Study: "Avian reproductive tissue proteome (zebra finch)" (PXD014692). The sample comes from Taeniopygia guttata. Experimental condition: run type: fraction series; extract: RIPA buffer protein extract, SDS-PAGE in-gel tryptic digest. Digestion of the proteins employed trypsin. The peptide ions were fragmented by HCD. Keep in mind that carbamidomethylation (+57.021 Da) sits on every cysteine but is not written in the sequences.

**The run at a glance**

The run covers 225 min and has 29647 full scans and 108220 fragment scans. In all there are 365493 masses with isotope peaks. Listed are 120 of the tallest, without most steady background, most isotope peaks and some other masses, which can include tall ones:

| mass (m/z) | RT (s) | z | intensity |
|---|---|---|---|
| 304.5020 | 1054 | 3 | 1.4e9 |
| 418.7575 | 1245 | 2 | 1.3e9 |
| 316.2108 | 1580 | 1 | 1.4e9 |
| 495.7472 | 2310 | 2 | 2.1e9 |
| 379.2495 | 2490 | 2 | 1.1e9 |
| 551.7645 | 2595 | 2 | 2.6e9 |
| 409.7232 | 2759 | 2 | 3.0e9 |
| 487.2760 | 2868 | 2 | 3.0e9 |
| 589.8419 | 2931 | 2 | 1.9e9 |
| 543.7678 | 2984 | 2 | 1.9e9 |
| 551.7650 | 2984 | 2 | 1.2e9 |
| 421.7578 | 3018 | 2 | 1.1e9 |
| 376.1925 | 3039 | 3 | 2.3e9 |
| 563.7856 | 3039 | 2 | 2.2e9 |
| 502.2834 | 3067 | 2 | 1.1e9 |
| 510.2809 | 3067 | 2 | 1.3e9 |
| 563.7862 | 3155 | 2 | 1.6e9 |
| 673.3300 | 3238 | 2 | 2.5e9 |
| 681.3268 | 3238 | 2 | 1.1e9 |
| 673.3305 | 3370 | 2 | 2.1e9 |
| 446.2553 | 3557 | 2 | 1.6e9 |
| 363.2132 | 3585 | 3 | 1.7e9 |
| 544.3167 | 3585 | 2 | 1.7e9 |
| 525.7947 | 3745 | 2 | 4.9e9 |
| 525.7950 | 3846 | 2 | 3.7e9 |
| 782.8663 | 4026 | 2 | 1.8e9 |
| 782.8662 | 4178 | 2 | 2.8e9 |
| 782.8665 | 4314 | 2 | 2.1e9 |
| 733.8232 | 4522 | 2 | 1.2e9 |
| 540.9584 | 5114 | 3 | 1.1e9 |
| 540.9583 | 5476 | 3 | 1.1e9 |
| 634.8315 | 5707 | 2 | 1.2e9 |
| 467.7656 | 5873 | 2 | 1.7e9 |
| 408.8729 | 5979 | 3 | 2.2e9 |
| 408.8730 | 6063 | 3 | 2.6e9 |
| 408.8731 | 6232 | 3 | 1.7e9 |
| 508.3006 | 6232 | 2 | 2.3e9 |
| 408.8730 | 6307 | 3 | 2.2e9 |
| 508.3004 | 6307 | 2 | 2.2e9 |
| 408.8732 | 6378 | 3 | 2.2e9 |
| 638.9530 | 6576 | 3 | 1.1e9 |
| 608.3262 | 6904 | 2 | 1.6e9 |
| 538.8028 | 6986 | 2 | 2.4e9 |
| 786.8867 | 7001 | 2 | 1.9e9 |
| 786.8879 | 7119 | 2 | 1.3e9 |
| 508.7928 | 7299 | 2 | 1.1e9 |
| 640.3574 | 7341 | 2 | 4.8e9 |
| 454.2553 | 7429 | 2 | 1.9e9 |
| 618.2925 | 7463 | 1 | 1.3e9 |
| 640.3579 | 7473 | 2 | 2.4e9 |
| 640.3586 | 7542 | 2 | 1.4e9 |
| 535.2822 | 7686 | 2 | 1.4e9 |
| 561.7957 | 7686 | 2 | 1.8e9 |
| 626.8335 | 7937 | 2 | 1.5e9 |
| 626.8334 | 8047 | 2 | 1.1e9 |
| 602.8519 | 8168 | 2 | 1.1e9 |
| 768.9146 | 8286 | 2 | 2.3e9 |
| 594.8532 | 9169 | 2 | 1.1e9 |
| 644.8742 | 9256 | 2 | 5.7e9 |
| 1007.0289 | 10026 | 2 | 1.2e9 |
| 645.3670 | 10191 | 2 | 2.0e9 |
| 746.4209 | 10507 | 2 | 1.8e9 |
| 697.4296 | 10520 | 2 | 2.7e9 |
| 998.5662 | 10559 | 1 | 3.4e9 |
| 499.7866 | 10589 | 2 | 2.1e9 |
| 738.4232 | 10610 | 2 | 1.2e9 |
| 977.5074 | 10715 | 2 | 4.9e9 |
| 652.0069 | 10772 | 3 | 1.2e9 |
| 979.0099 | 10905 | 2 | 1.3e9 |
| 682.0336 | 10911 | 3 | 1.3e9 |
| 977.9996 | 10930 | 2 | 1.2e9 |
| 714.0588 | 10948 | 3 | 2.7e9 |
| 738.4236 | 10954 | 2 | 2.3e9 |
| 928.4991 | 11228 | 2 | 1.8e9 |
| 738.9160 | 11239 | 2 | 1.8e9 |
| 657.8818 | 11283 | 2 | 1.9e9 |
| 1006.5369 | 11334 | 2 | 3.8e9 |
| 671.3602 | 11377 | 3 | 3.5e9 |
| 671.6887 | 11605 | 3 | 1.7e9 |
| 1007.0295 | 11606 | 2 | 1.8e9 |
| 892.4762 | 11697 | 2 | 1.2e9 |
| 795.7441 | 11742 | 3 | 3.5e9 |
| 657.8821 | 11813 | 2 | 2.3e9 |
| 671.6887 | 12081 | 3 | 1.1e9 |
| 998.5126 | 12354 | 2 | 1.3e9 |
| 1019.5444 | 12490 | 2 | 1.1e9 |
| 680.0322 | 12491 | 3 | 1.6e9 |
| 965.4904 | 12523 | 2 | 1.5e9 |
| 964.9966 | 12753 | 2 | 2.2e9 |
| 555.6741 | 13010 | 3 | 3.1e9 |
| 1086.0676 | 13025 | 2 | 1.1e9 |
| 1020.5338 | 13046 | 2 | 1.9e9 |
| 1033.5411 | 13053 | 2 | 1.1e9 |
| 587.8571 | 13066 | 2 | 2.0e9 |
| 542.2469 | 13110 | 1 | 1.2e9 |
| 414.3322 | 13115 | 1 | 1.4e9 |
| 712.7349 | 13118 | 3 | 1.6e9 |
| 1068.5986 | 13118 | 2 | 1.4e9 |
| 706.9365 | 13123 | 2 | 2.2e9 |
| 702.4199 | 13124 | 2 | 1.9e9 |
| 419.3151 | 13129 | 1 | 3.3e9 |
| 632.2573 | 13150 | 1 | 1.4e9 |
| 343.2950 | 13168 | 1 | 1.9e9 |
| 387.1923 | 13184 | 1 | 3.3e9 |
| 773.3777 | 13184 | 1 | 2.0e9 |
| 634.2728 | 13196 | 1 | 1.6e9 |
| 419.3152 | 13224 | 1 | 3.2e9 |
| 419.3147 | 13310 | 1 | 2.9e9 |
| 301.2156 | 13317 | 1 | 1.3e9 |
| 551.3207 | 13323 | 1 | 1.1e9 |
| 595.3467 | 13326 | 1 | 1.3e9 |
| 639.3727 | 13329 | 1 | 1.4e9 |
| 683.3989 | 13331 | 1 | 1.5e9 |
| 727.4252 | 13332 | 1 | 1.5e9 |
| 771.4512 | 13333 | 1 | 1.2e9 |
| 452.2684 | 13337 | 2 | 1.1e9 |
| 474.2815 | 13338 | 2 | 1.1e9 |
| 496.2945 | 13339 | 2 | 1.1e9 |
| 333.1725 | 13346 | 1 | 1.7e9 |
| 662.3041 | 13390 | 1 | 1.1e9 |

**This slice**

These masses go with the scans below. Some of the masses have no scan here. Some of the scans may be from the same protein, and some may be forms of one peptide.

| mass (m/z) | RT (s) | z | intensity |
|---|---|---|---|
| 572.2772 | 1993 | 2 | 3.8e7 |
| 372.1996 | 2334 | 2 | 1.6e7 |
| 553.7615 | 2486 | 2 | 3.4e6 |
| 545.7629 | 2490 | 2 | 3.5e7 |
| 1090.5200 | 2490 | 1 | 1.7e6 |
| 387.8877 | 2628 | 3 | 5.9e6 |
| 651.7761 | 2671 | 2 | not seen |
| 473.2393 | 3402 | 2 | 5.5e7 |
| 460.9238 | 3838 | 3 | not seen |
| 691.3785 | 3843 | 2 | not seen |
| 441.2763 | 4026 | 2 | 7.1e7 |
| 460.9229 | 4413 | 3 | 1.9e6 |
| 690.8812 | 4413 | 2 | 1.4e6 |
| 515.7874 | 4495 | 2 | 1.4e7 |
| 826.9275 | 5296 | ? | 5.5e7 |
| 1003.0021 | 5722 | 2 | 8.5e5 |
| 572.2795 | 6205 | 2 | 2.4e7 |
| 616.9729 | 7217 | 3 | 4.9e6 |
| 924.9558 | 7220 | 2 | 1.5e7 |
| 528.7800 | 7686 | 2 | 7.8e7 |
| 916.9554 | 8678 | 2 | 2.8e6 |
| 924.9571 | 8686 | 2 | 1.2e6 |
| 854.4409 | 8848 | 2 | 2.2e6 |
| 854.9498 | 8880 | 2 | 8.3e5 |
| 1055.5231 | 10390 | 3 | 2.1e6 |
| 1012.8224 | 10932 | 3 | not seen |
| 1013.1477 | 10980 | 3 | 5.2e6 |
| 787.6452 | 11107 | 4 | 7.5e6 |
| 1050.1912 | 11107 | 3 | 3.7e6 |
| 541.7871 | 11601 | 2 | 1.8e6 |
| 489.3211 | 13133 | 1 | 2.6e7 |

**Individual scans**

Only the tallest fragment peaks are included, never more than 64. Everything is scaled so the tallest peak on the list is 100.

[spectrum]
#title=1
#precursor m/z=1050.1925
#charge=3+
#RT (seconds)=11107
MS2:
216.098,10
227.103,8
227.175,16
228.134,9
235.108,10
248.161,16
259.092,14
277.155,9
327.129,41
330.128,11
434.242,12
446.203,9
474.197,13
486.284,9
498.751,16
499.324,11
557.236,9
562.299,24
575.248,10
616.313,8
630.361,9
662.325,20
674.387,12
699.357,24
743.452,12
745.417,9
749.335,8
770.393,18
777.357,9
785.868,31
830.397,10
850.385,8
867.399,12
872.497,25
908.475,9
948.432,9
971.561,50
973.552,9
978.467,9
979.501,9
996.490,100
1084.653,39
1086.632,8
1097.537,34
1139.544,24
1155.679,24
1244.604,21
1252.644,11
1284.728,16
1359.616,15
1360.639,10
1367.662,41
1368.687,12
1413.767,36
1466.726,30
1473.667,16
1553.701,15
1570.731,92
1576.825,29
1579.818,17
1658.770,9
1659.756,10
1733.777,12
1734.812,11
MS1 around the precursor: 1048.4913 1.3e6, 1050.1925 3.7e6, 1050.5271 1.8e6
Putative peptide: KLTGVMLEVIAEEYPNDFTPEAHGAWTK at M+2
Match probability: 99%
Peak assignments:
- internal PE, 227.103
- y(2), 248.161
- internal EE, 259.092
- internal PND, 327.129
- internal AEE, 330.128
- y(3), 434.242
- internal PNDF, 474.197
- b(9)(2+), 486.284
- y(9)(2+), 498.751
- b(5), 499.324
- y(5), 562.299
- internal PNDFT, 575.248
- b(6), 630.361
- y(6), 699.357
- b(7), 743.452
- y(7), 770.393
- y(14)-NH3(2+), 777.357
- y(14)(2+), 785.868
- y(15)(2+), 867.399
- b(8), 872.497
- b(9), 971.561
- y(9)-H2O, 978.467
- y(9), 996.490
- b(10), 1084.653
- y(10), 1097.537
- b(11), 1155.679
- y(11), 1244.604
- b(12), 1284.728
- b(13), 1413.767
- y(13), 1473.667
- y(14)-NH3, 1553.701
- y(14), 1570.731
- b(14), 1576.825
- y(15), 1733.777

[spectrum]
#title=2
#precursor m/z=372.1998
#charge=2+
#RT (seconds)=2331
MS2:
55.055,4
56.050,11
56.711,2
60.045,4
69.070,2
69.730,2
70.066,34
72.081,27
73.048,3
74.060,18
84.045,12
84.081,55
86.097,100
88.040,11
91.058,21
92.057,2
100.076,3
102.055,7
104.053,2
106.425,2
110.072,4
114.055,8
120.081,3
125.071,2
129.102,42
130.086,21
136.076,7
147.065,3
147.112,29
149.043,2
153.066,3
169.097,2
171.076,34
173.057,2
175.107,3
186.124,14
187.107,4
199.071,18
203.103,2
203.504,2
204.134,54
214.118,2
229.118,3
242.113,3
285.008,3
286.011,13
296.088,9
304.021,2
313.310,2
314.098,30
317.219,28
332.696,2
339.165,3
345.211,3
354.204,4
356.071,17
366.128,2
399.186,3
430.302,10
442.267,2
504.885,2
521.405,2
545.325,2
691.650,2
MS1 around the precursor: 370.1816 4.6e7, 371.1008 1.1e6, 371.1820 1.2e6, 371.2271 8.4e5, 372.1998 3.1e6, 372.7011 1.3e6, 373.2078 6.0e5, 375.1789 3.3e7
Putative peptide: [Gln->pyro-Glu]-QSDLGLK
Match probability: 30%
Lower-ranked matches: [Gln->pyro-Glu]-QSDLLGK (15%)
The order of two neighbouring residues is in doubt.
Peak assignments under the best match:
- Imm-S, 60.045
- a(1), 84.045
- Imm-K-NH3, 84.081
- Imm-L/I, 86.097
- Imm-D, 88.040
- y(1)-H2O, 129.102
- y(1)-NH3, 130.086
- y(1), 147.112
- a(2), 171.076
- b(2), 199.071
- internal DL, 229.118
- b(3)-H2O, 296.088
- b(3), 314.098
- y(3), 317.219
- y(4), 430.302
- y(5), 545.325

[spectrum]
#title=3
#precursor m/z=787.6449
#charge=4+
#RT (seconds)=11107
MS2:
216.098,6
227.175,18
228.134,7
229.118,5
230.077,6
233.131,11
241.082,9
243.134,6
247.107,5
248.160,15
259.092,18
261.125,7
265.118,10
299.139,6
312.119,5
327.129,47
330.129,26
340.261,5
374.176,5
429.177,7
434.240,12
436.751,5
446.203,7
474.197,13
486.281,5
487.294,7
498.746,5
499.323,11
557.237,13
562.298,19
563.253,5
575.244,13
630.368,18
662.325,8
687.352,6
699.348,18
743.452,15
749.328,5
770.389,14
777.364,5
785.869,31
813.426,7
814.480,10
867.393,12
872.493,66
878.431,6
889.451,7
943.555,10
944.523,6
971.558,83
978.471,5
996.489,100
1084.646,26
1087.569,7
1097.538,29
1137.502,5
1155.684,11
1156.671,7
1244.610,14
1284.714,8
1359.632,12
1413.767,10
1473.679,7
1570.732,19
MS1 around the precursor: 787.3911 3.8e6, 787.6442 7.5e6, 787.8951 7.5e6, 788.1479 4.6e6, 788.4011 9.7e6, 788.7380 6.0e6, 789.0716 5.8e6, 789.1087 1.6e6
Putative peptide: KLTGVMLEVIAEEYPNDFTPEAHGAWTK at M+1
Match probability: 99%
Peak assignments:
- internal EV, 229.118
- internal ND, 230.077
- internal YP-CO, 233.131
- internal EE-H2O, 241.082
- internal LE, 243.134
- y(2), 248.160
- internal EE, 259.092
- internal YP, 261.125
- internal AEE-H2O, 312.119
- internal PND, 327.129
- internal AEE, 330.129
- internal MLE, 374.176
- y(3), 434.240
- b(8)(2+), 436.751
- internal PNDF, 474.197
- b(9)(2+), 486.281
- y(9)(2+), 498.746
- b(5), 499.323
- y(5), 562.298
- internal PNDFT, 575.244
- b(6), 630.368
- y(6), 699.348
- b(7), 743.452
- y(7), 770.389
- y(14)-NH3(2+), 777.364
- y(14)(2+), 785.869
- y(15)(2+), 867.393
- b(8), 872.493
- b(9), 971.558
- y(9)-H2O, 978.471
- y(9), 996.489
- b(10), 1084.646
- y(10), 1097.538
- b(11), 1155.684
- y(11), 1244.610
- b(12), 1284.714
- y(12), 1359.632
- b(13), 1413.767
- y(13), 1473.679
- y(14), 1570.732

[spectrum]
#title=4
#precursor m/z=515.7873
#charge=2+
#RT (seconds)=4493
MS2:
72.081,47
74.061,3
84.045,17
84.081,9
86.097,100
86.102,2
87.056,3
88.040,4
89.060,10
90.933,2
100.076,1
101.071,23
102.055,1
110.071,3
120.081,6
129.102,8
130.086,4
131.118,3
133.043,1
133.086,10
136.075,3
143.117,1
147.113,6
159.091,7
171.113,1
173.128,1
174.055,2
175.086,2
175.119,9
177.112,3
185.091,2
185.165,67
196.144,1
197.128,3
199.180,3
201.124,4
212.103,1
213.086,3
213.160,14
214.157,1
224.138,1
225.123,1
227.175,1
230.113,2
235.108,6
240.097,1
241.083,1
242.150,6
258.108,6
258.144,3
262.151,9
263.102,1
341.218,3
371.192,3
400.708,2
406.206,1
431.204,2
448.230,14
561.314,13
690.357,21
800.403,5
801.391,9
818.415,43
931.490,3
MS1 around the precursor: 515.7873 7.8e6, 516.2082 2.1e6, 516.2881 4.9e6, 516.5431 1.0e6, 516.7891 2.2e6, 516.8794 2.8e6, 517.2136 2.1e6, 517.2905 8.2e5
Putative peptide: VIQEIWSR
Match probability: 99%
Peak assignments:
- Imm-V, 72.081
- Imm-E-H2O, 84.045
- Imm-L/I, 86.097
- Imm-Q, 101.071
- Imm-E, 102.055
- Imm-W, 159.091
- y(1), 175.119
- a(2), 185.165
- b(2), 213.160
- internal IQ-CO, 214.157
- internal QE-CO, 230.113
- internal QE-H2O, 240.097
- internal IQ, 242.150
- internal QE, 258.108
- y(2), 262.151
- b(3), 341.218
- internal IQE, 371.192
- y(6)-H2O(2+), 400.708
- y(3)-NH3, 431.204
- y(3), 448.230
- y(4), 561.314
- y(5), 690.357
- y(6)-H2O, 800.403
- y(6)-NH3, 801.391
- y(6), 818.415
- y(7), 931.490

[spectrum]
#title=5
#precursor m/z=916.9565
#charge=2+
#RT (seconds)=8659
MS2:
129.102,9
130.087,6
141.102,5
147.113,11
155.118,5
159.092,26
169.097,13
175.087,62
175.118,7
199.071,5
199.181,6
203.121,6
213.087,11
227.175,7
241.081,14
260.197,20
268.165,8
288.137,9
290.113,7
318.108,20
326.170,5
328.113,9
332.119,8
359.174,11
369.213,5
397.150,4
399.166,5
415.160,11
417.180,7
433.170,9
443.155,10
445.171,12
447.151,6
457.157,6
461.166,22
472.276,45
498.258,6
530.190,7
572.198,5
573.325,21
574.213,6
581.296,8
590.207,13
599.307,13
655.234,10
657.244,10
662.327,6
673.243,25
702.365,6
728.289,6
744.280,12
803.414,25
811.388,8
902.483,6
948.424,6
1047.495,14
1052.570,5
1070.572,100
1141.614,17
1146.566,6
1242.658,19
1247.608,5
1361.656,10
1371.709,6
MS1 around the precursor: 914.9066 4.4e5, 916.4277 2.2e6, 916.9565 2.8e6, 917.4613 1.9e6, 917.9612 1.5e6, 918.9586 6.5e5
Putative peptide: VMGAINTVVENLNDSEK
Match probability: 90%
Peak assignments:
- y(1)-H2O, 129.102
- y(1)-NH3, 130.087
- y(1), 147.113
- a(2), 203.121
- b(3), 288.137
- b(4), 359.174
- y(8), 948.424
- y(9), 1047.495
- y(10), 1146.566
- y(11), 1247.608
- y(12), 1361.656

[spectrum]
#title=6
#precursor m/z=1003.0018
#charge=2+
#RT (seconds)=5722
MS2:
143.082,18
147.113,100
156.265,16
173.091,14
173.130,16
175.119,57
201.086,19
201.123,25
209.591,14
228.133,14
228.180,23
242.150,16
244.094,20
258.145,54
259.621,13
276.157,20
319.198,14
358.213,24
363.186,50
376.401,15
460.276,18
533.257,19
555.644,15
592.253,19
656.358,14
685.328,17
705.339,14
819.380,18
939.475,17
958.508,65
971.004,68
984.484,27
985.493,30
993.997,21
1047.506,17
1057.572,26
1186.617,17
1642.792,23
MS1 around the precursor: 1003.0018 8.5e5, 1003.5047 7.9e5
Putative peptide: RVM[Oxidation]GAINTVVENLNDSEK
Match probability: 90%
Peak assignments:
- y(1), 147.113
- internal TV-CO, 173.130
- internal TV, 201.123
- internal IN, 228.133
- a(2), 228.180
- internal GAI, 242.150
- internal EN, 244.094
- y(2)-H2O, 258.145
- y(2), 276.157
- y(3), 363.186
- y(5), 592.253
- y(6), 705.339
- y(7), 819.380
- b(9), 958.508
- parent-CH4SO(2+), 971.004
- parent-H2O(2+), 993.997
- y(9), 1047.506
- b(10), 1057.572
- b(11), 1186.617
- b(15), 1642.792

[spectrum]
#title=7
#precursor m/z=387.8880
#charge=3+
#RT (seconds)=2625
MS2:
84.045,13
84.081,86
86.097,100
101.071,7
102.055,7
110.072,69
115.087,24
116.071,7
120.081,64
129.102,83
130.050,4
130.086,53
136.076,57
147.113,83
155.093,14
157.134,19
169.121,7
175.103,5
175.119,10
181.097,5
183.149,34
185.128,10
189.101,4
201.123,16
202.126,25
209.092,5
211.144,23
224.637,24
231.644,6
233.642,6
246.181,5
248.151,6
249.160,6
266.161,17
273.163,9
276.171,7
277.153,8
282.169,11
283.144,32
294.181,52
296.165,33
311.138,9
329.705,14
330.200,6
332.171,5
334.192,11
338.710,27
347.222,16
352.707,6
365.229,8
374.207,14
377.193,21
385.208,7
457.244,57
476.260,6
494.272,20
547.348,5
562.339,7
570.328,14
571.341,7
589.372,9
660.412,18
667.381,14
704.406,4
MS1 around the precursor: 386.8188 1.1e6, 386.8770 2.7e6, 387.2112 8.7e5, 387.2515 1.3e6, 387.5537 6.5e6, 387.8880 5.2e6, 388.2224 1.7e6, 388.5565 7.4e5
Putative peptide: HKVEPIYFK at M+1
Match probability: 99%
Peak assignments:
- Imm-E-H2O, 84.045
- Imm-K-NH3, 84.081
- Imm-L/I, 86.097
- Imm-E, 102.055
- Imm-H, 110.072
- Imm-F, 120.081
- y(1)-H2O, 129.102
- y(1)-NH3, 130.086
- Imm-Y, 136.076
- y(1), 147.113
- internal PI-CO, 183.149
- internal PI, 211.144
- b(2)-H2O, 248.151
- b(2), 266.161
- y(2)-H2O, 276.171
- y(2)-NH3, 277.153
- internal YF-CO, 283.144
- y(2), 294.181
- b(5)(2+), 296.165
- internal YF, 311.138
- y(5)(2+), 334.192
- b(3)-H2O, 347.222
- b(6)(2+), 352.707
- b(3), 365.229
- internal PIY, 374.207
- y(3), 457.244
- b(4)-H2O, 476.260
- b(4), 494.272
- y(4), 570.328
- y(5), 667.381
- b(6), 704.406

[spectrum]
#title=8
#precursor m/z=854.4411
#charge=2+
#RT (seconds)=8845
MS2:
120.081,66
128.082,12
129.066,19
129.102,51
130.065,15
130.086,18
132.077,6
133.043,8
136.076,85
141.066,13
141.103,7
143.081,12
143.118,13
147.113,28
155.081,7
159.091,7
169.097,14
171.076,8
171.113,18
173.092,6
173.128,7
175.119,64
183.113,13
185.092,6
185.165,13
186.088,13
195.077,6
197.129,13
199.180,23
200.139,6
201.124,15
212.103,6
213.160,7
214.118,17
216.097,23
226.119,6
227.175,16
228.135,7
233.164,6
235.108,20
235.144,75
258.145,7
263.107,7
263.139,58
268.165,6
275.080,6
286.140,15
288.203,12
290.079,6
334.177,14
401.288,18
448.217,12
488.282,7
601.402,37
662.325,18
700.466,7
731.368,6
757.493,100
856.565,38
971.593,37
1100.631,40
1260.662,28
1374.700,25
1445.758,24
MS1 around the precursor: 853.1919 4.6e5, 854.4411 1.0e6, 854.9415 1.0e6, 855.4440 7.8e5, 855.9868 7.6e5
Putative peptide: VYANCEDVGVSILIR
Match probability: 99%
Peak assignments:
- Imm-C(cam), 133.043
- Imm-Y, 136.076
- internal SI-CO, 173.128
- y(1), 175.119
- internal SI-H2O, 183.113
- internal AN, 186.088
- internal IL-CO, 199.180
- internal SI, 201.124
- internal IL, 227.175
- internal YA, 235.108
- a(2), 235.144
- b(2), 263.139
- internal NC, 275.080
- y(2), 288.203
- internal CE, 290.079
- b(3), 334.177
- y(3), 401.288
- b(4), 448.217
- y(5), 601.402
- y(6), 700.466
- y(7), 757.493
- y(8), 856.565
- y(9), 971.593
- y(10), 1100.631
- y(11), 1260.662
- y(12), 1374.700
- y(13), 1445.758

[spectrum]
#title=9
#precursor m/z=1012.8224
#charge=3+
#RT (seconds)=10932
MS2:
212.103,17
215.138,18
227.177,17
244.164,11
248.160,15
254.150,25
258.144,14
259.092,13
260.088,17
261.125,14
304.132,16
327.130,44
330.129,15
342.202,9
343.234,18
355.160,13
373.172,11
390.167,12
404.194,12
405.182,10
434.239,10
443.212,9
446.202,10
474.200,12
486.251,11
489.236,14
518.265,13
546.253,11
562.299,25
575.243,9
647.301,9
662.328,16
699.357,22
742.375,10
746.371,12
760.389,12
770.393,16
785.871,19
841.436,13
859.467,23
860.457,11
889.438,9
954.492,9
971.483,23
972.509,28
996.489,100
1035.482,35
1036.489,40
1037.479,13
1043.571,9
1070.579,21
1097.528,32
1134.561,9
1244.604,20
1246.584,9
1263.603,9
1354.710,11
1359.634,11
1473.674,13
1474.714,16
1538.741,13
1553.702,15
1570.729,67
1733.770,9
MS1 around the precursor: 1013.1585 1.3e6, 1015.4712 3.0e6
Putative peptide: LTGVM[Oxidation]LEVIAEEYPNDFTPEAHGAWTK at M+2
Match probability: 99%
Peak assignments:
- internal PN, 212.103
- b(2), 215.138
- a(3), 244.164
- y(2), 248.160
- b(3)-H2O, 254.150
- internal TGV, 258.144
- internal EE, 259.092
- internal M[Oxidation]L, 261.125
- internal GVM[Oxidation], 304.132
- internal PND, 327.130
- internal AEE, 330.129
- internal LEV, 342.202
- internal M[Oxidation]LE, 390.167
- internal TGVM[Oxidation], 405.182
- y(3), 434.239
- internal IAEE, 443.212
- internal PNDF, 474.200
- internal VM[Oxidation]LE, 489.236
- b(5), 518.265
- y(5), 562.299
- internal PNDFT, 575.243
- y(6), 699.357
- b(7)-H2O, 742.375
- b(7), 760.389
- y(7), 770.393
- y(14)(2+), 785.871
- b(8), 859.467
- y(9), 996.489
- b(10), 1043.571
- y(10), 1097.528
- y(11), 1244.604
- y(12), 1359.634
- y(13), 1473.674
- y(14)-NH3, 1553.702
- y(14), 1570.729
- y(15), 1733.770

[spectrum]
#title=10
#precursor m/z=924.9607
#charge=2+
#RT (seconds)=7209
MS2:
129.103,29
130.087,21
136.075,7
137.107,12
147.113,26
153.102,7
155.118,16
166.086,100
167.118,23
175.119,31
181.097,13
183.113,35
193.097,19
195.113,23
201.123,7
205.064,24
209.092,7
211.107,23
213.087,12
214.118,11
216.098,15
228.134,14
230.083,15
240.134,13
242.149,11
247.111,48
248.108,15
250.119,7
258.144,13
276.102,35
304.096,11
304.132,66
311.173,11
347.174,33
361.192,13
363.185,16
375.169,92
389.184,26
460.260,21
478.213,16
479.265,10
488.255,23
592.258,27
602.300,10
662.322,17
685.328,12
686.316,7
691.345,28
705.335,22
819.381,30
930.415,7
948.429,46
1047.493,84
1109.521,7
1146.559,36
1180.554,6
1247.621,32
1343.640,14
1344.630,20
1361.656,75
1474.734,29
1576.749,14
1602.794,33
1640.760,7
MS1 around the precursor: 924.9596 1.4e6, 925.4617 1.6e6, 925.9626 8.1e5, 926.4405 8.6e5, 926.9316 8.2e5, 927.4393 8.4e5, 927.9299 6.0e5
Against scan 5, the neutral mass is about 16.01 Da heavier. Recurring here: scan 5's y(1), y(8), y(9), y(10), y(11) and y(12).
Putative peptide: VM[Oxidation]GAINTVVENLNDSEK
Match probability: 90%
Peak assignments:
- y(1)-H2O, 129.103
- y(1)-NH3, 130.087
- y(1), 147.113
- b(2)-CH4SO, 183.113
- internal TV, 201.123
- internal M[Oxidation]G, 205.064
- internal NT, 216.098
- internal IN, 228.134
- b(3)-CH4SO, 240.134
- internal GAI, 242.149
- b(2), 247.111
- y(2)-H2O, 258.144
- internal M[Oxidation]GA, 276.102
- b(3), 304.132
- b(4)-CH4SO, 311.173
- a(4), 347.174
- y(3), 363.185
- b(4), 375.169
- internal M[Oxidation]GAI, 389.184
- a(5), 460.260
- y(4), 478.213
- b(5), 488.255
- y(5), 592.258
- b(6), 602.300
- b(7)-H2O, 685.328
- b(7)-NH3, 686.316
- y(6), 705.335
- y(7), 819.381
- y(8)-H2O, 930.415
- y(8), 948.429
- y(9), 1047.493
- y(10), 1146.559
- y(11), 1247.621
- y(12)-H2O, 1343.640
- y(12)-NH3, 1344.630
- y(12), 1361.656
- y(13), 1474.734
- y(15), 1602.794

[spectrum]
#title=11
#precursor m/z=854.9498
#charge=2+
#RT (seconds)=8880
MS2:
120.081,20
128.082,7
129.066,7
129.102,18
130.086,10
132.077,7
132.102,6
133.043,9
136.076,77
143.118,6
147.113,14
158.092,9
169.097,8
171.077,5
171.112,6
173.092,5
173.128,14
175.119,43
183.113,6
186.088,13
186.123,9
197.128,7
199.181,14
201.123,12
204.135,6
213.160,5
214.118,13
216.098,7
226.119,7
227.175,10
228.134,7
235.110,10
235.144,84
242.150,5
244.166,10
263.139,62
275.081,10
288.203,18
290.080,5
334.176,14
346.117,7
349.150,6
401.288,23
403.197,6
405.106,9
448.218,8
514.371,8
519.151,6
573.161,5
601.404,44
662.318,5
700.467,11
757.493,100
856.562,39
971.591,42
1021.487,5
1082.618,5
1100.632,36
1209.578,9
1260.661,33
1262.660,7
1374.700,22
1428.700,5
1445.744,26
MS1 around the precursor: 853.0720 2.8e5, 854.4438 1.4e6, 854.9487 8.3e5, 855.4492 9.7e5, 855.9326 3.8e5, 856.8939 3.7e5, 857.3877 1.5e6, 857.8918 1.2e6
Putative peptide: VYANCEDVGVSILIR at M+1
Match probability: 90%
Peak assignments:
- Imm-C(cam), 133.043
- Imm-Y, 136.076
- y(1)-NH3, 158.092
- internal SI-CO, 173.128
- y(1), 175.119
- internal SI-H2O, 183.113
- internal AN, 186.088
- internal IL-CO, 199.181
- internal SI, 201.123
- internal IL, 227.175
- internal YA, 235.110
- a(2), 235.144
- b(2), 263.139
- internal NC, 275.081
- y(2), 288.203
- internal CE, 290.080
- b(3), 334.176
- internal ANC, 346.117
- internal YAN, 349.150
- y(3), 401.288
- internal CED, 405.106
- b(4), 448.218
- y(4), 514.371
- internal NCED, 519.151
- y(5), 601.404
- y(6), 700.467
- y(7), 757.493
- y(8), 856.562
- y(9), 971.591
- y(10)-H2O, 1082.618
- y(10), 1100.632
- y(11), 1260.661
- y(12), 1374.700
- y(13), 1445.744

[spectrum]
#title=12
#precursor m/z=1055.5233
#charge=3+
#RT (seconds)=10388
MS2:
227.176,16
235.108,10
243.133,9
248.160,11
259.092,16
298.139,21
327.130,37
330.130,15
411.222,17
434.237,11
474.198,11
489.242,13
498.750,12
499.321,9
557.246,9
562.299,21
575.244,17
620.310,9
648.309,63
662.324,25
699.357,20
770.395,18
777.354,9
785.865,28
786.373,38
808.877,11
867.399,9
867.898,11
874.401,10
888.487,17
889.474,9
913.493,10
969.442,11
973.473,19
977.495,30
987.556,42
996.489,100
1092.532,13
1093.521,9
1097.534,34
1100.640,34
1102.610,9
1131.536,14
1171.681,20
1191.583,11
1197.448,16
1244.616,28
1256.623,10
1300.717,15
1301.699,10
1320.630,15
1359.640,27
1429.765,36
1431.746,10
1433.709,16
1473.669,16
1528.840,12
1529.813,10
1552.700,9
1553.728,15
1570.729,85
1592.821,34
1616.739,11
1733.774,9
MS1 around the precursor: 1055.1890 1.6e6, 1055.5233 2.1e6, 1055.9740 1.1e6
Putative peptide: KLTGVM[Oxidation]LEVIAEEYPNDFTPEAHGAWTK at M+2
Match probability: 99%
Peak assignments:
- internal LE, 243.133
- y(2), 248.160
- internal EE, 259.092
- internal PEA, 298.139
- internal PND, 327.130
- internal AEE, 330.130
- y(3), 434.237
- internal PNDF, 474.198
- y(9)(2+), 498.750
- b(5), 499.321
- y(5), 562.299
- internal PNDFT, 575.244
- y(6), 699.357
- y(7), 770.395
- y(14)-NH3(2+), 777.354
- y(14)(2+), 785.865
- y(14)(2+) 13C, 786.373
- y(15)(2+), 867.399
- y(15)(2+) 13C, 867.898
- b(8), 888.487
- b(9), 987.556
- y(9), 996.489
- y(10), 1097.534
- b(10), 1100.640
- b(11), 1171.681
- y(11), 1244.616
- b(12), 1300.717
- b(24)-H2O(2+), 1320.630
- y(12), 1359.640
- b(13), 1429.765
- y(13), 1473.669
- y(14)-H2O, 1552.700
- y(14), 1570.729
- b(14), 1592.821
- y(15), 1733.774

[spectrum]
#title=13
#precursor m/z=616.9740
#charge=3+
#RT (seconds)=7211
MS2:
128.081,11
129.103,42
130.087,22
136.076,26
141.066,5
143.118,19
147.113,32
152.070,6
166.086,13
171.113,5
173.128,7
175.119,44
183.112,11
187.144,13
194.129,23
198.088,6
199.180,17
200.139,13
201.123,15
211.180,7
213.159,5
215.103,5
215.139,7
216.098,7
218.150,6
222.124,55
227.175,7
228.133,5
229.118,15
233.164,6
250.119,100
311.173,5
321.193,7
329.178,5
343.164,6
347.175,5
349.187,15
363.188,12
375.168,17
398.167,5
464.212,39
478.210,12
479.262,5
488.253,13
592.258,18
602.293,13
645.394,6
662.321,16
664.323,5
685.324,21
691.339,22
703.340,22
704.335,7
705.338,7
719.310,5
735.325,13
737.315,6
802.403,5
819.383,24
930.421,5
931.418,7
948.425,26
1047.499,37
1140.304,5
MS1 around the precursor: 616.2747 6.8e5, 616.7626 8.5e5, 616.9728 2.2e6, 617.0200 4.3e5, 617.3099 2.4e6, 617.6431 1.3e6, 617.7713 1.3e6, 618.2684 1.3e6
The same neutral mass as scan 10, at another charge and at about the same time. The peaks in common include that scan's y(1), y(3), y(4), y(5), y(6), y(7), y(8) and y(9).
Putative peptide: VM[Oxidation]GAINTVVENLNDSEK
Match probability: 99%
Peak assignments:
- y(1)-H2O, 129.103
- y(1)-NH3, 130.087
- y(1), 147.113
- b(2)-CH4SO, 183.112
- b(4)-CH4SO, 311.173
- a(4), 347.175
- y(3), 363.188
- b(4), 375.168
- y(4), 478.210
- b(5), 488.253
- y(5), 592.258
- b(6), 602.293
- b(7)-H2O, 685.324
- b(7), 703.340
- y(6), 705.338
- b(8), 802.403
- y(7), 819.383
- y(8)-H2O, 930.421
- y(8)-NH3, 931.418
- y(8), 948.425
- y(9), 1047.499

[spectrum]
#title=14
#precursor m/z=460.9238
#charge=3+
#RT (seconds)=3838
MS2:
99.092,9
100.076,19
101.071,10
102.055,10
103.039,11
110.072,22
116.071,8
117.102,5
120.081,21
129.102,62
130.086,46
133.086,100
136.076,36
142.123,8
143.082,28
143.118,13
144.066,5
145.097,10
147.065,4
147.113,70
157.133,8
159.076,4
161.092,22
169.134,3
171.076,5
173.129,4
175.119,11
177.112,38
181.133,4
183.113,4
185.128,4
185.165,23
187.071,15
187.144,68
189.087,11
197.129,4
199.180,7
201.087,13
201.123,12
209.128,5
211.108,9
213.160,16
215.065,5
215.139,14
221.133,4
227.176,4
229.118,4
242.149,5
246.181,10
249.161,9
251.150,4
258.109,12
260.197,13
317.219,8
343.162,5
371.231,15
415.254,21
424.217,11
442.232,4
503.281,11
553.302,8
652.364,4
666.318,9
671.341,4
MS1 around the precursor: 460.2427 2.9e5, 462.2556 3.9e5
Putative peptide: TLIYTHVTAAYK
Match probability: 90%
Peak assignments:
- Imm-H, 110.072
- y(1)-H2O, 129.102
- y(1)-NH3, 130.086
- Imm-Y, 136.076
- y(1), 147.113
- a(2), 187.144
- b(2)-H2O, 197.129
- b(2), 215.139
- y(5), 553.302
- y(6), 652.364

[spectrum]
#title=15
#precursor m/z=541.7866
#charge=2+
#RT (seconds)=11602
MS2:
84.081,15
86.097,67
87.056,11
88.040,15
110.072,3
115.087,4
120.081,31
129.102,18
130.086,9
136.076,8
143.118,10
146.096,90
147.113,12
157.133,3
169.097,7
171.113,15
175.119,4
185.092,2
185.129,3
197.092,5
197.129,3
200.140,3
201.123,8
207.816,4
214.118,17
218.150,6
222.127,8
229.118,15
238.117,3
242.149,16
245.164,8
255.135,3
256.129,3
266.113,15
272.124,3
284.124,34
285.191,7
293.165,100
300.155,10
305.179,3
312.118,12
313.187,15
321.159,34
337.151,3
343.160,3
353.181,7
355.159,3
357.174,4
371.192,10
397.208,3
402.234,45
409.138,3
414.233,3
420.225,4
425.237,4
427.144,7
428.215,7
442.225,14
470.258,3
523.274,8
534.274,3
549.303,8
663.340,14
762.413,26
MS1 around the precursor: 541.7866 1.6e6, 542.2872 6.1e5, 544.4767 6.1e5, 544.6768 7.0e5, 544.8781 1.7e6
Putative peptide: [Delta:H(2)C(2)]-FFVNFPSAK
Match probability: 85%
Peak assignments:
- Imm-K-NH3, 84.081
- Imm-N, 87.056
- Imm-F, 120.081
- y(1)-H2O, 129.102
- y(1)-NH3, 130.086
- a(1), 146.096
- y(1), 147.113
- internal PS, 185.092
- y(2)-H2O, 200.140
- y(2)-NH3, 201.123
- internal VN, 214.118
- y(2), 218.150
- internal PSA-H2O, 238.117
- internal PSA, 256.129
- a(2), 293.165
- y(3), 305.179
- b(2), 321.159
- y(4), 402.234
- b(3), 420.225
- b(4), 534.274
- y(5), 549.303
- y(6), 663.340
- y(7), 762.413

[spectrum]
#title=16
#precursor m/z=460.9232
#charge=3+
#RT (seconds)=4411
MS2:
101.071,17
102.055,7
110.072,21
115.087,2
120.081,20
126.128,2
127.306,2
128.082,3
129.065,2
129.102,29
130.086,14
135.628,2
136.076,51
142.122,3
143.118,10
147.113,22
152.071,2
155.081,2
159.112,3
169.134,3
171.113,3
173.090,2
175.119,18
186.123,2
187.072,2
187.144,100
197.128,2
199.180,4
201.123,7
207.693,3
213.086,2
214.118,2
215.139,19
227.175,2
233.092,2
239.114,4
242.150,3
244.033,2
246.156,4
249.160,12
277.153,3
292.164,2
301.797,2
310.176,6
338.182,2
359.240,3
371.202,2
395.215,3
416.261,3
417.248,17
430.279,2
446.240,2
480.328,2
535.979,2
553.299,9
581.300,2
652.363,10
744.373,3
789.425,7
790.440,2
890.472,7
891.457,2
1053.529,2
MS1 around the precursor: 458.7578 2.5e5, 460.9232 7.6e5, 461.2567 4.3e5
Same precursor as scan 14, but 10 min later. Recurring here: that scan's b(2), y(1), y(5) and y(6).
Putative peptide: TLIYTHVTAAYK
Match probability: 99%
Peak assignments:
- Imm-H, 110.072
- y(1)-H2O, 129.102
- y(1)-NH3, 130.086
- Imm-Y, 136.076
- y(1), 147.113
- internal TA-H2O, 155.081
- internal TA, 173.090
- a(2), 187.144
- b(2)-H2O, 197.128
- internal LI-CO, 199.180
- internal VT, 201.123
- b(2), 215.139
- internal LI, 227.175
- internal TH, 239.114
- y(5)(2+), 277.153
- y(2)-H2O, 292.164
- y(2), 310.176
- internal THV, 338.182
- y(7)(2+), 395.215
- y(5), 553.299
- y(6), 652.363
- y(7), 789.425
- y(8), 890.472
- y(9), 1053.529

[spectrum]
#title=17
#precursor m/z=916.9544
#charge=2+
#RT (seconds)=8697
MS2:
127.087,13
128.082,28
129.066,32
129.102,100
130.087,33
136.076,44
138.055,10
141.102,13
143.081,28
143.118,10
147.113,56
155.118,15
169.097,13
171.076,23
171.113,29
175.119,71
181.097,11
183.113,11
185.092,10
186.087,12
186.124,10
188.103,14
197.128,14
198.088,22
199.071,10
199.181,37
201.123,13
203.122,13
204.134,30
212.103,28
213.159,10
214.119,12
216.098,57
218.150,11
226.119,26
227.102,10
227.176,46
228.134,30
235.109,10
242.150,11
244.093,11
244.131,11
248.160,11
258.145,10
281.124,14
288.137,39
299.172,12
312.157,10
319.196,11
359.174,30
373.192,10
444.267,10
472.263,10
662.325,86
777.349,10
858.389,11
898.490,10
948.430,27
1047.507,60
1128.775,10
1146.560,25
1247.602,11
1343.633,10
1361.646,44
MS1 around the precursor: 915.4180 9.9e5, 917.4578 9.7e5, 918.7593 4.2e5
The same precursor as scan 5. The peaks in common include that scan's b(3), b(4), y(1), y(8), y(9), y(10), y(11) and y(12).
Putative peptide: VMGAINTVVENLNDSEK
Match probability: 99%
Peak assignments:
- y(1)-H2O, 129.102
- y(1)-NH3, 130.087
- y(1), 147.113
- a(2), 203.122
- internal GAI, 242.150
- y(2)-H2O, 258.145
- b(3), 288.137
- internal AIN, 299.172
- b(4), 359.174
- internal MGAI, 373.192
- b(5), 472.263
- y(8), 948.430
- y(9), 1047.507
- y(10), 1146.560
- y(11), 1247.602
- y(12)-H2O, 1343.633
- y(12), 1361.646

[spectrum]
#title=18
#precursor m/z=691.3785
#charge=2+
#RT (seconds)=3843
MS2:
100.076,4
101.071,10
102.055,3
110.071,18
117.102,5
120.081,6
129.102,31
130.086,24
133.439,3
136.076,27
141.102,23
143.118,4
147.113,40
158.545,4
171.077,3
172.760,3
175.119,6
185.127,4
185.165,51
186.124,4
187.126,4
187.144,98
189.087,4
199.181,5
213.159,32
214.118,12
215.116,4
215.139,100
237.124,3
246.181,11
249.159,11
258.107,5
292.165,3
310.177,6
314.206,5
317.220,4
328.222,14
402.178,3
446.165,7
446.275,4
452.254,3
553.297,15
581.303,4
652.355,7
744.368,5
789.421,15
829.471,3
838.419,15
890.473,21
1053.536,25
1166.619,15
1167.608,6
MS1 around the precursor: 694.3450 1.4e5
Putative peptide: TLIYTHVTAAYK at M+1
Match probability: 99%
Peak assignments:
- Imm-H, 110.071
- y(1)-H2O, 129.102
- y(1)-NH3, 130.086
- Imm-Y, 136.076
- y(1), 147.113
- a(2), 187.144
- b(2), 215.139
- y(2)-H2O, 292.165
- y(2), 310.177
- b(3), 328.222
- internal YTH, 402.178
- y(4), 452.254
- y(5), 553.297
- y(7), 789.421
- y(8), 890.473
- y(9), 1053.536
- y(10), 1166.619

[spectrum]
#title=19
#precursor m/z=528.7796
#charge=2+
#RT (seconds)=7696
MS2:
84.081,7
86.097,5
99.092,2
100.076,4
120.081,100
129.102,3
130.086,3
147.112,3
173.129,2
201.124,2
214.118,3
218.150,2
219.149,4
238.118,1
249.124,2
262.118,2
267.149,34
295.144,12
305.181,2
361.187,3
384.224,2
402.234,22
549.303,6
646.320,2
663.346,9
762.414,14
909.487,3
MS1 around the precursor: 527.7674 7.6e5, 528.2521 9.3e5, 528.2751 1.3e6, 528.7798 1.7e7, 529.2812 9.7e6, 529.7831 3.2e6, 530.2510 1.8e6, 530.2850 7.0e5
Relative to scan 15, this peptide measures about 26.01 Da lighter. The peaks in common include that scan's y(1), y(2), y(3), y(4), y(5), y(6) and y(7). Shifted by that mass: that scan's b(2) to 295.144.
Putative peptide: FFVNFPSAK
Match probability: 99%
Peak assignments:
- Imm-K-NH3, 84.081
- Imm-F, 120.081
- y(1)-H2O, 129.102
- y(1)-NH3, 130.086
- y(1), 147.112
- y(2)-NH3, 201.124
- internal VN, 214.118
- y(2), 218.150
- internal NF, 262.118
- a(2), 267.149
- b(2), 295.144
- y(3), 305.181
- internal FVN, 361.187
- y(4)-H2O, 384.224
- y(4), 402.234
- y(5), 549.303
- y(6)-NH3, 646.320
- y(6), 663.346
- y(7), 762.414
- y(8), 909.487

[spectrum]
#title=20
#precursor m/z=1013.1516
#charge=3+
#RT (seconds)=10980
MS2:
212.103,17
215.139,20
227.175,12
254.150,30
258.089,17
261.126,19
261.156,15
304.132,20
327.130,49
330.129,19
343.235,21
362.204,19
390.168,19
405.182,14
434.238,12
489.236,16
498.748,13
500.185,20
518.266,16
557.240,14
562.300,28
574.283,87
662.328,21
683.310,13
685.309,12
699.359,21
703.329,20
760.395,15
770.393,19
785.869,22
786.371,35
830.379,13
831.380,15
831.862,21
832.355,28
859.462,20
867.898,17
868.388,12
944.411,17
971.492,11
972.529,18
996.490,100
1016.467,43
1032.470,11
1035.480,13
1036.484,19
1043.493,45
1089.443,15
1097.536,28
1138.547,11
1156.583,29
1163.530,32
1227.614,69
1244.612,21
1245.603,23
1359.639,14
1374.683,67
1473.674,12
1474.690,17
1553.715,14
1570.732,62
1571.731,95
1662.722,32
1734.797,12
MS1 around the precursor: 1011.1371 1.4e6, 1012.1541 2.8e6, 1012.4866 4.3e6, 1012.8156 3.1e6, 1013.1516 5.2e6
Putative peptide: LTGVM[Oxidation]LEVIAEEYPN[Deamidated]DFTPEAHGAWTK at M+2
Match probability: 90%
Peak assignments:
- b(2), 215.139
- b(3)-H2O, 254.150
- internal GVM[Oxidation], 304.132
- internal AEE, 330.129
- internal M[Oxidation]LE, 390.168
- internal TGVM[Oxidation], 405.182
- y(3), 434.238
- internal VM[Oxidation]LE, 489.236
- y(9)(2+), 498.748
- b(5), 518.266
- y(5), 562.300
- y(6), 699.359
- b(7), 760.395
- y(7), 770.393
- y(14)(2+), 786.371
- b(8), 859.462
- y(15)(2+), 867.898
- b(9), 972.529
- y(9), 996.490
- y(18)(2+), 1032.470
- y(10), 1097.536
- y(20)(2+), 1138.547
- y(11), 1244.612
- y(12), 1359.639
- y(14)-H2O, 1553.715
- y(14), 1571.731
- y(15), 1734.797

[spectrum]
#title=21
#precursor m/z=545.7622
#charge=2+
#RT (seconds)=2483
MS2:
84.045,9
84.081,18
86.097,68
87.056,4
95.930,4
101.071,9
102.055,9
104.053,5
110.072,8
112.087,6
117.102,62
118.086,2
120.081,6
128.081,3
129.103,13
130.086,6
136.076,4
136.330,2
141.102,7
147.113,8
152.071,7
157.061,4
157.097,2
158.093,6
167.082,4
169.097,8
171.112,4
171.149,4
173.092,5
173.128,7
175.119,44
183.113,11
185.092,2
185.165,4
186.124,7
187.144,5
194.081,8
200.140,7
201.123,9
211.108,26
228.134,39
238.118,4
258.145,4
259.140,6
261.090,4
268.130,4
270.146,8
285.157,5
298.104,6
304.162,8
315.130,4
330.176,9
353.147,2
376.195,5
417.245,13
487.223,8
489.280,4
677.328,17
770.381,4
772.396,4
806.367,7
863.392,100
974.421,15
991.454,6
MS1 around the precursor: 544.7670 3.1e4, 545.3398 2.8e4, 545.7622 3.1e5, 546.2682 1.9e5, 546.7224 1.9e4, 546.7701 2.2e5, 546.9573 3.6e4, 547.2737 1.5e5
Putative peptide: VQGEMEIER
Match probability: 99%
Peak assignments:
- Imm-E-H2O, 84.045
- Imm-L/I, 86.097
- Imm-Q, 101.071
- Imm-E, 102.055
- Imm-M, 104.053
- Imm-R-NH3, 112.087
- y(1)-NH3, 158.093
- y(1), 175.119
- a(2), 200.140
- b(2)-NH3, 211.108
- b(2), 228.134
- internal EM, 261.090
- b(3)-NH3, 268.130
- b(3), 285.157
- y(2), 304.162
- internal QGE, 315.130
- y(3), 417.245
- y(8)-H2O(2+), 487.223
- y(5), 677.328
- y(6), 806.367
- y(7), 863.392
- y(8)-NH3, 974.421
- y(8), 991.454

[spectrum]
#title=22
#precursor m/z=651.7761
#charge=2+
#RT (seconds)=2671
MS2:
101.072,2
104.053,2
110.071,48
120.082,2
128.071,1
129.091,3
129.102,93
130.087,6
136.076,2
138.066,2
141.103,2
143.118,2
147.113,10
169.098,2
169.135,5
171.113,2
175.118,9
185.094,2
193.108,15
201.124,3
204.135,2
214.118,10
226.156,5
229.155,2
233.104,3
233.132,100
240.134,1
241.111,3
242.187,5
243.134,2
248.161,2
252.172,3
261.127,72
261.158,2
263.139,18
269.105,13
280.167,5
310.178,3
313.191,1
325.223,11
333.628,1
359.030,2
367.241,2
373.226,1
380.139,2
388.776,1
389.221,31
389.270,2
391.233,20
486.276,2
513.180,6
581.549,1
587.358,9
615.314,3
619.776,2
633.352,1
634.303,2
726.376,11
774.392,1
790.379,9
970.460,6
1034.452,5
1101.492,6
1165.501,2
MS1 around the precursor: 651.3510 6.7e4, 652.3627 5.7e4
Putative peptide: HMEDPLEM[Oxidation]ER
Match probability: 90%
Peak assignments:
- Imm-M, 104.053
- Imm-H, 110.071
- y(1), 175.118
- a(2), 241.111
- b(2), 269.105
- b(3)-H2O, 380.139
- b(4), 513.180
- parent-CH4SO(2+), 619.776
- y(6)-CH4SO, 726.376
- y(6), 790.379
- y(8), 1034.452
- y(9)-CH4SO, 1101.492
- y(9), 1165.501

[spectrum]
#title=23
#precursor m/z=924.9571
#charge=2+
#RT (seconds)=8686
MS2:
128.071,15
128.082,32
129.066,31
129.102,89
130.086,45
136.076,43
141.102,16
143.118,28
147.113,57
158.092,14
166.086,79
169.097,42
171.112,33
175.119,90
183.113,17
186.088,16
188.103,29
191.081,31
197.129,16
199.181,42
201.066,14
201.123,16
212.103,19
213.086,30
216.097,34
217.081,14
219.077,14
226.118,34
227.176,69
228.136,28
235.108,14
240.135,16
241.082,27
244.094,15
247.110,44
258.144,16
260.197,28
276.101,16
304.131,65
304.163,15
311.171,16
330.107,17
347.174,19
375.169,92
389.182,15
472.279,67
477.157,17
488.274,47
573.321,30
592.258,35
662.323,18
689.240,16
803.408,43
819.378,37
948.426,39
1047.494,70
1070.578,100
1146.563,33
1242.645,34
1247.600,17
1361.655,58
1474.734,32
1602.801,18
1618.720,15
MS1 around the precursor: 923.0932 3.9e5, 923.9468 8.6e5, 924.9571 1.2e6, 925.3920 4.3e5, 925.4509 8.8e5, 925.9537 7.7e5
Same neutral mass as scan 13, in a different charge state, but 25 min later. Shared peaks include that scan's b(4), y(1), y(5), y(7), y(8) and y(9).
Putative peptide: VM[Oxidation]GAINTVVENLNDSEK
Match probability: 99%
Peak assignments:
- y(1)-H2O, 129.102
- y(1)-NH3, 130.086
- y(1), 147.113
- b(2)-CH4SO, 183.113
- b(3)-CH4SO, 240.135
- b(2), 247.110
- y(2)-H2O, 258.144
- internal M[Oxidation]GA, 276.101
- b(3), 304.131
- b(4)-CH4SO, 311.171
- a(4), 347.174
- b(4), 375.169
- internal M[Oxidation]GAI, 389.182
- y(5), 592.258
- y(7), 819.378
- y(8), 948.426
- y(9), 1047.494
- y(10), 1146.563
- y(11), 1247.600
- y(12), 1361.655
- y(13), 1474.734
- y(15), 1602.801

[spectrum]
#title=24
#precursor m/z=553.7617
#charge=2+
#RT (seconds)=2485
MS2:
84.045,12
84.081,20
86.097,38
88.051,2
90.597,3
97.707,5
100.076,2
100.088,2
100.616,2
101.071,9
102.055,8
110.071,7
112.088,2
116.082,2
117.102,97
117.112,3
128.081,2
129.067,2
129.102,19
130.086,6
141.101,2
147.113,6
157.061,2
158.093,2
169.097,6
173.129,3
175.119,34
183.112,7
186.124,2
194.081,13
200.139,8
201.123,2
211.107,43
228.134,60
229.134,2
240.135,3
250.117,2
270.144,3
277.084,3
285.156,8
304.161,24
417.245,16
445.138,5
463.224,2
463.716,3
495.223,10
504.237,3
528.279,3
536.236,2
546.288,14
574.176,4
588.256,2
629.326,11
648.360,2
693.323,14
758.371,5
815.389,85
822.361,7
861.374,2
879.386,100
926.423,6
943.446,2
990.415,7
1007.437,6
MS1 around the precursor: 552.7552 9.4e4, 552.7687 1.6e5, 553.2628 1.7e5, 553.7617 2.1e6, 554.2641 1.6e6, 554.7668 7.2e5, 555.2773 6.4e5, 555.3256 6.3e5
Compared with scan 21, the neutral mass is about 16.00 Da heavier. Recurring here: scan 21's b(2), b(3), y(1), y(2) and y(3). Moved by the same mass: scan 21's y(5) to 693.323, y(6) to 822.361, y(7) to 879.386, y(8) to 1007.437.
Putative peptide: VQGEM[Oxidation]EIER
Match probability: 99%
Peak assignments:
- Imm-E-H2O, 84.045
- Imm-L/I, 86.097
- Imm-Q, 101.071
- Imm-E, 102.055
- Imm-R-NH3, 112.088
- y(1)-NH3, 158.093
- y(1), 175.119
- a(2), 200.139
- b(2)-NH3, 211.107
- b(2), 228.134
- internal EM[Oxidation], 277.084
- b(3), 285.156
- y(2), 304.161
- y(3), 417.245
- y(8)-H2O(2+), 495.223
- y(4)-H2O, 528.279
- y(4), 546.288
- y(5)-CH4SO, 629.326
- y(5), 693.323
- y(6)-CH4SO, 758.371
- y(7)-CH4SO, 815.389
- y(6), 822.361
- y(7)-H2O, 861.374
- y(7), 879.386
- y(8)-CH4SO, 943.446
- y(8)-NH3, 990.415
- y(8), 1007.437

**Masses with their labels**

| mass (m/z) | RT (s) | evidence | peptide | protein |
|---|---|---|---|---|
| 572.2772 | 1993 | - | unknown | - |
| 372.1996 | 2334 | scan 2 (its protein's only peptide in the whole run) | [Gln->pyro-Glu]-QSDLGLK (only a guess) | PHF3, if the peptide is right (rests on one peptide) |
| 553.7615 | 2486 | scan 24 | VQGEM[Oxidation]EIER | CYGB |
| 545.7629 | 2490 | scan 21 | VQGEMEIER | CYGB |
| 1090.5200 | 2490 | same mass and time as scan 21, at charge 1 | VQGEMEIER | CYGB |
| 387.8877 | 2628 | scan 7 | HKVEPIYFK at M+1 | CYGB |
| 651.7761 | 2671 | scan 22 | HMEDPLEM[Oxidation]ER | CYGB |
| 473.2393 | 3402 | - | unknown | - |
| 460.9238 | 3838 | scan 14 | TLIYTHVTAAYK | CYGB |
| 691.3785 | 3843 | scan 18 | TLIYTHVTAAYK at M+1 | CYGB |
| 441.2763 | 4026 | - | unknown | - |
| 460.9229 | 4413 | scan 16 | TLIYTHVTAAYK | CYGB |
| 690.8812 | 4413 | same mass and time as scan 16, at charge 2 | TLIYTHVTAAYK | CYGB |
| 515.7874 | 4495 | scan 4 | VIQEIWSR | CYGB |
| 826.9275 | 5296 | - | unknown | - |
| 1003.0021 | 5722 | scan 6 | RVM[Oxidation]GAINTVVENLNDSEK | CYGB |
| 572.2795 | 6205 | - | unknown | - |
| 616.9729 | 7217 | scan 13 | VM[Oxidation]GAINTVVENLNDSEK | CYGB |
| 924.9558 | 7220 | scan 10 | VM[Oxidation]GAINTVVENLNDSEK | CYGB |
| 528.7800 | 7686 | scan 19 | FFVNFPSAK | CYGB |
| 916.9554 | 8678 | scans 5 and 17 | VMGAINTVVENLNDSEK | CYGB |
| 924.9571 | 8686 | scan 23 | VM[Oxidation]GAINTVVENLNDSEK | CYGB |
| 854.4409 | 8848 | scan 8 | VYANCEDVGVSILIR | CYGB |
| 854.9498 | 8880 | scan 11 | VYANCEDVGVSILIR at M+1 | CYGB |
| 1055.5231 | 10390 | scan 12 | KLTGVM[Oxidation]LEVIAEEYPNDFTPEAHGAWTK at M+2 | CYGB |
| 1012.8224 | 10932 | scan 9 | LTGVM[Oxidation]LEVIAEEYPNDFTPEAHGAWTK at M+2 | CYGB |
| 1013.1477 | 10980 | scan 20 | LTGVM[Oxidation]LEVIAEEYPN[Deamidated]DFTPEAHGAWTK at M+2 | CYGB |
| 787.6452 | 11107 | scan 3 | KLTGVMLEVIAEEYPNDFTPEAHGAWTK at M+1 | CYGB |
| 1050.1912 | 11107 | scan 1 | KLTGVMLEVIAEEYPNDFTPEAHGAWTK at M+2 | CYGB |
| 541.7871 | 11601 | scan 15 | [Delta:H(2)C(2)]-FFVNFPSAK | CYGB |
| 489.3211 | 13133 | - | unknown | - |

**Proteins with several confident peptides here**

- Scans 1, 3, 4, 5, 6, 7, 8, 9, 10, 11, 12, 13, 14, 15, 16, 17, 18, 19, 20, 21, 22, 23 and 24: 11 peptides of superoxide dismutase (CYGB, A0A674GE23). These scans cover residues 4-12, 26-57, 65-74, 84-101, 117-153 and 156-167 of its 276 residues.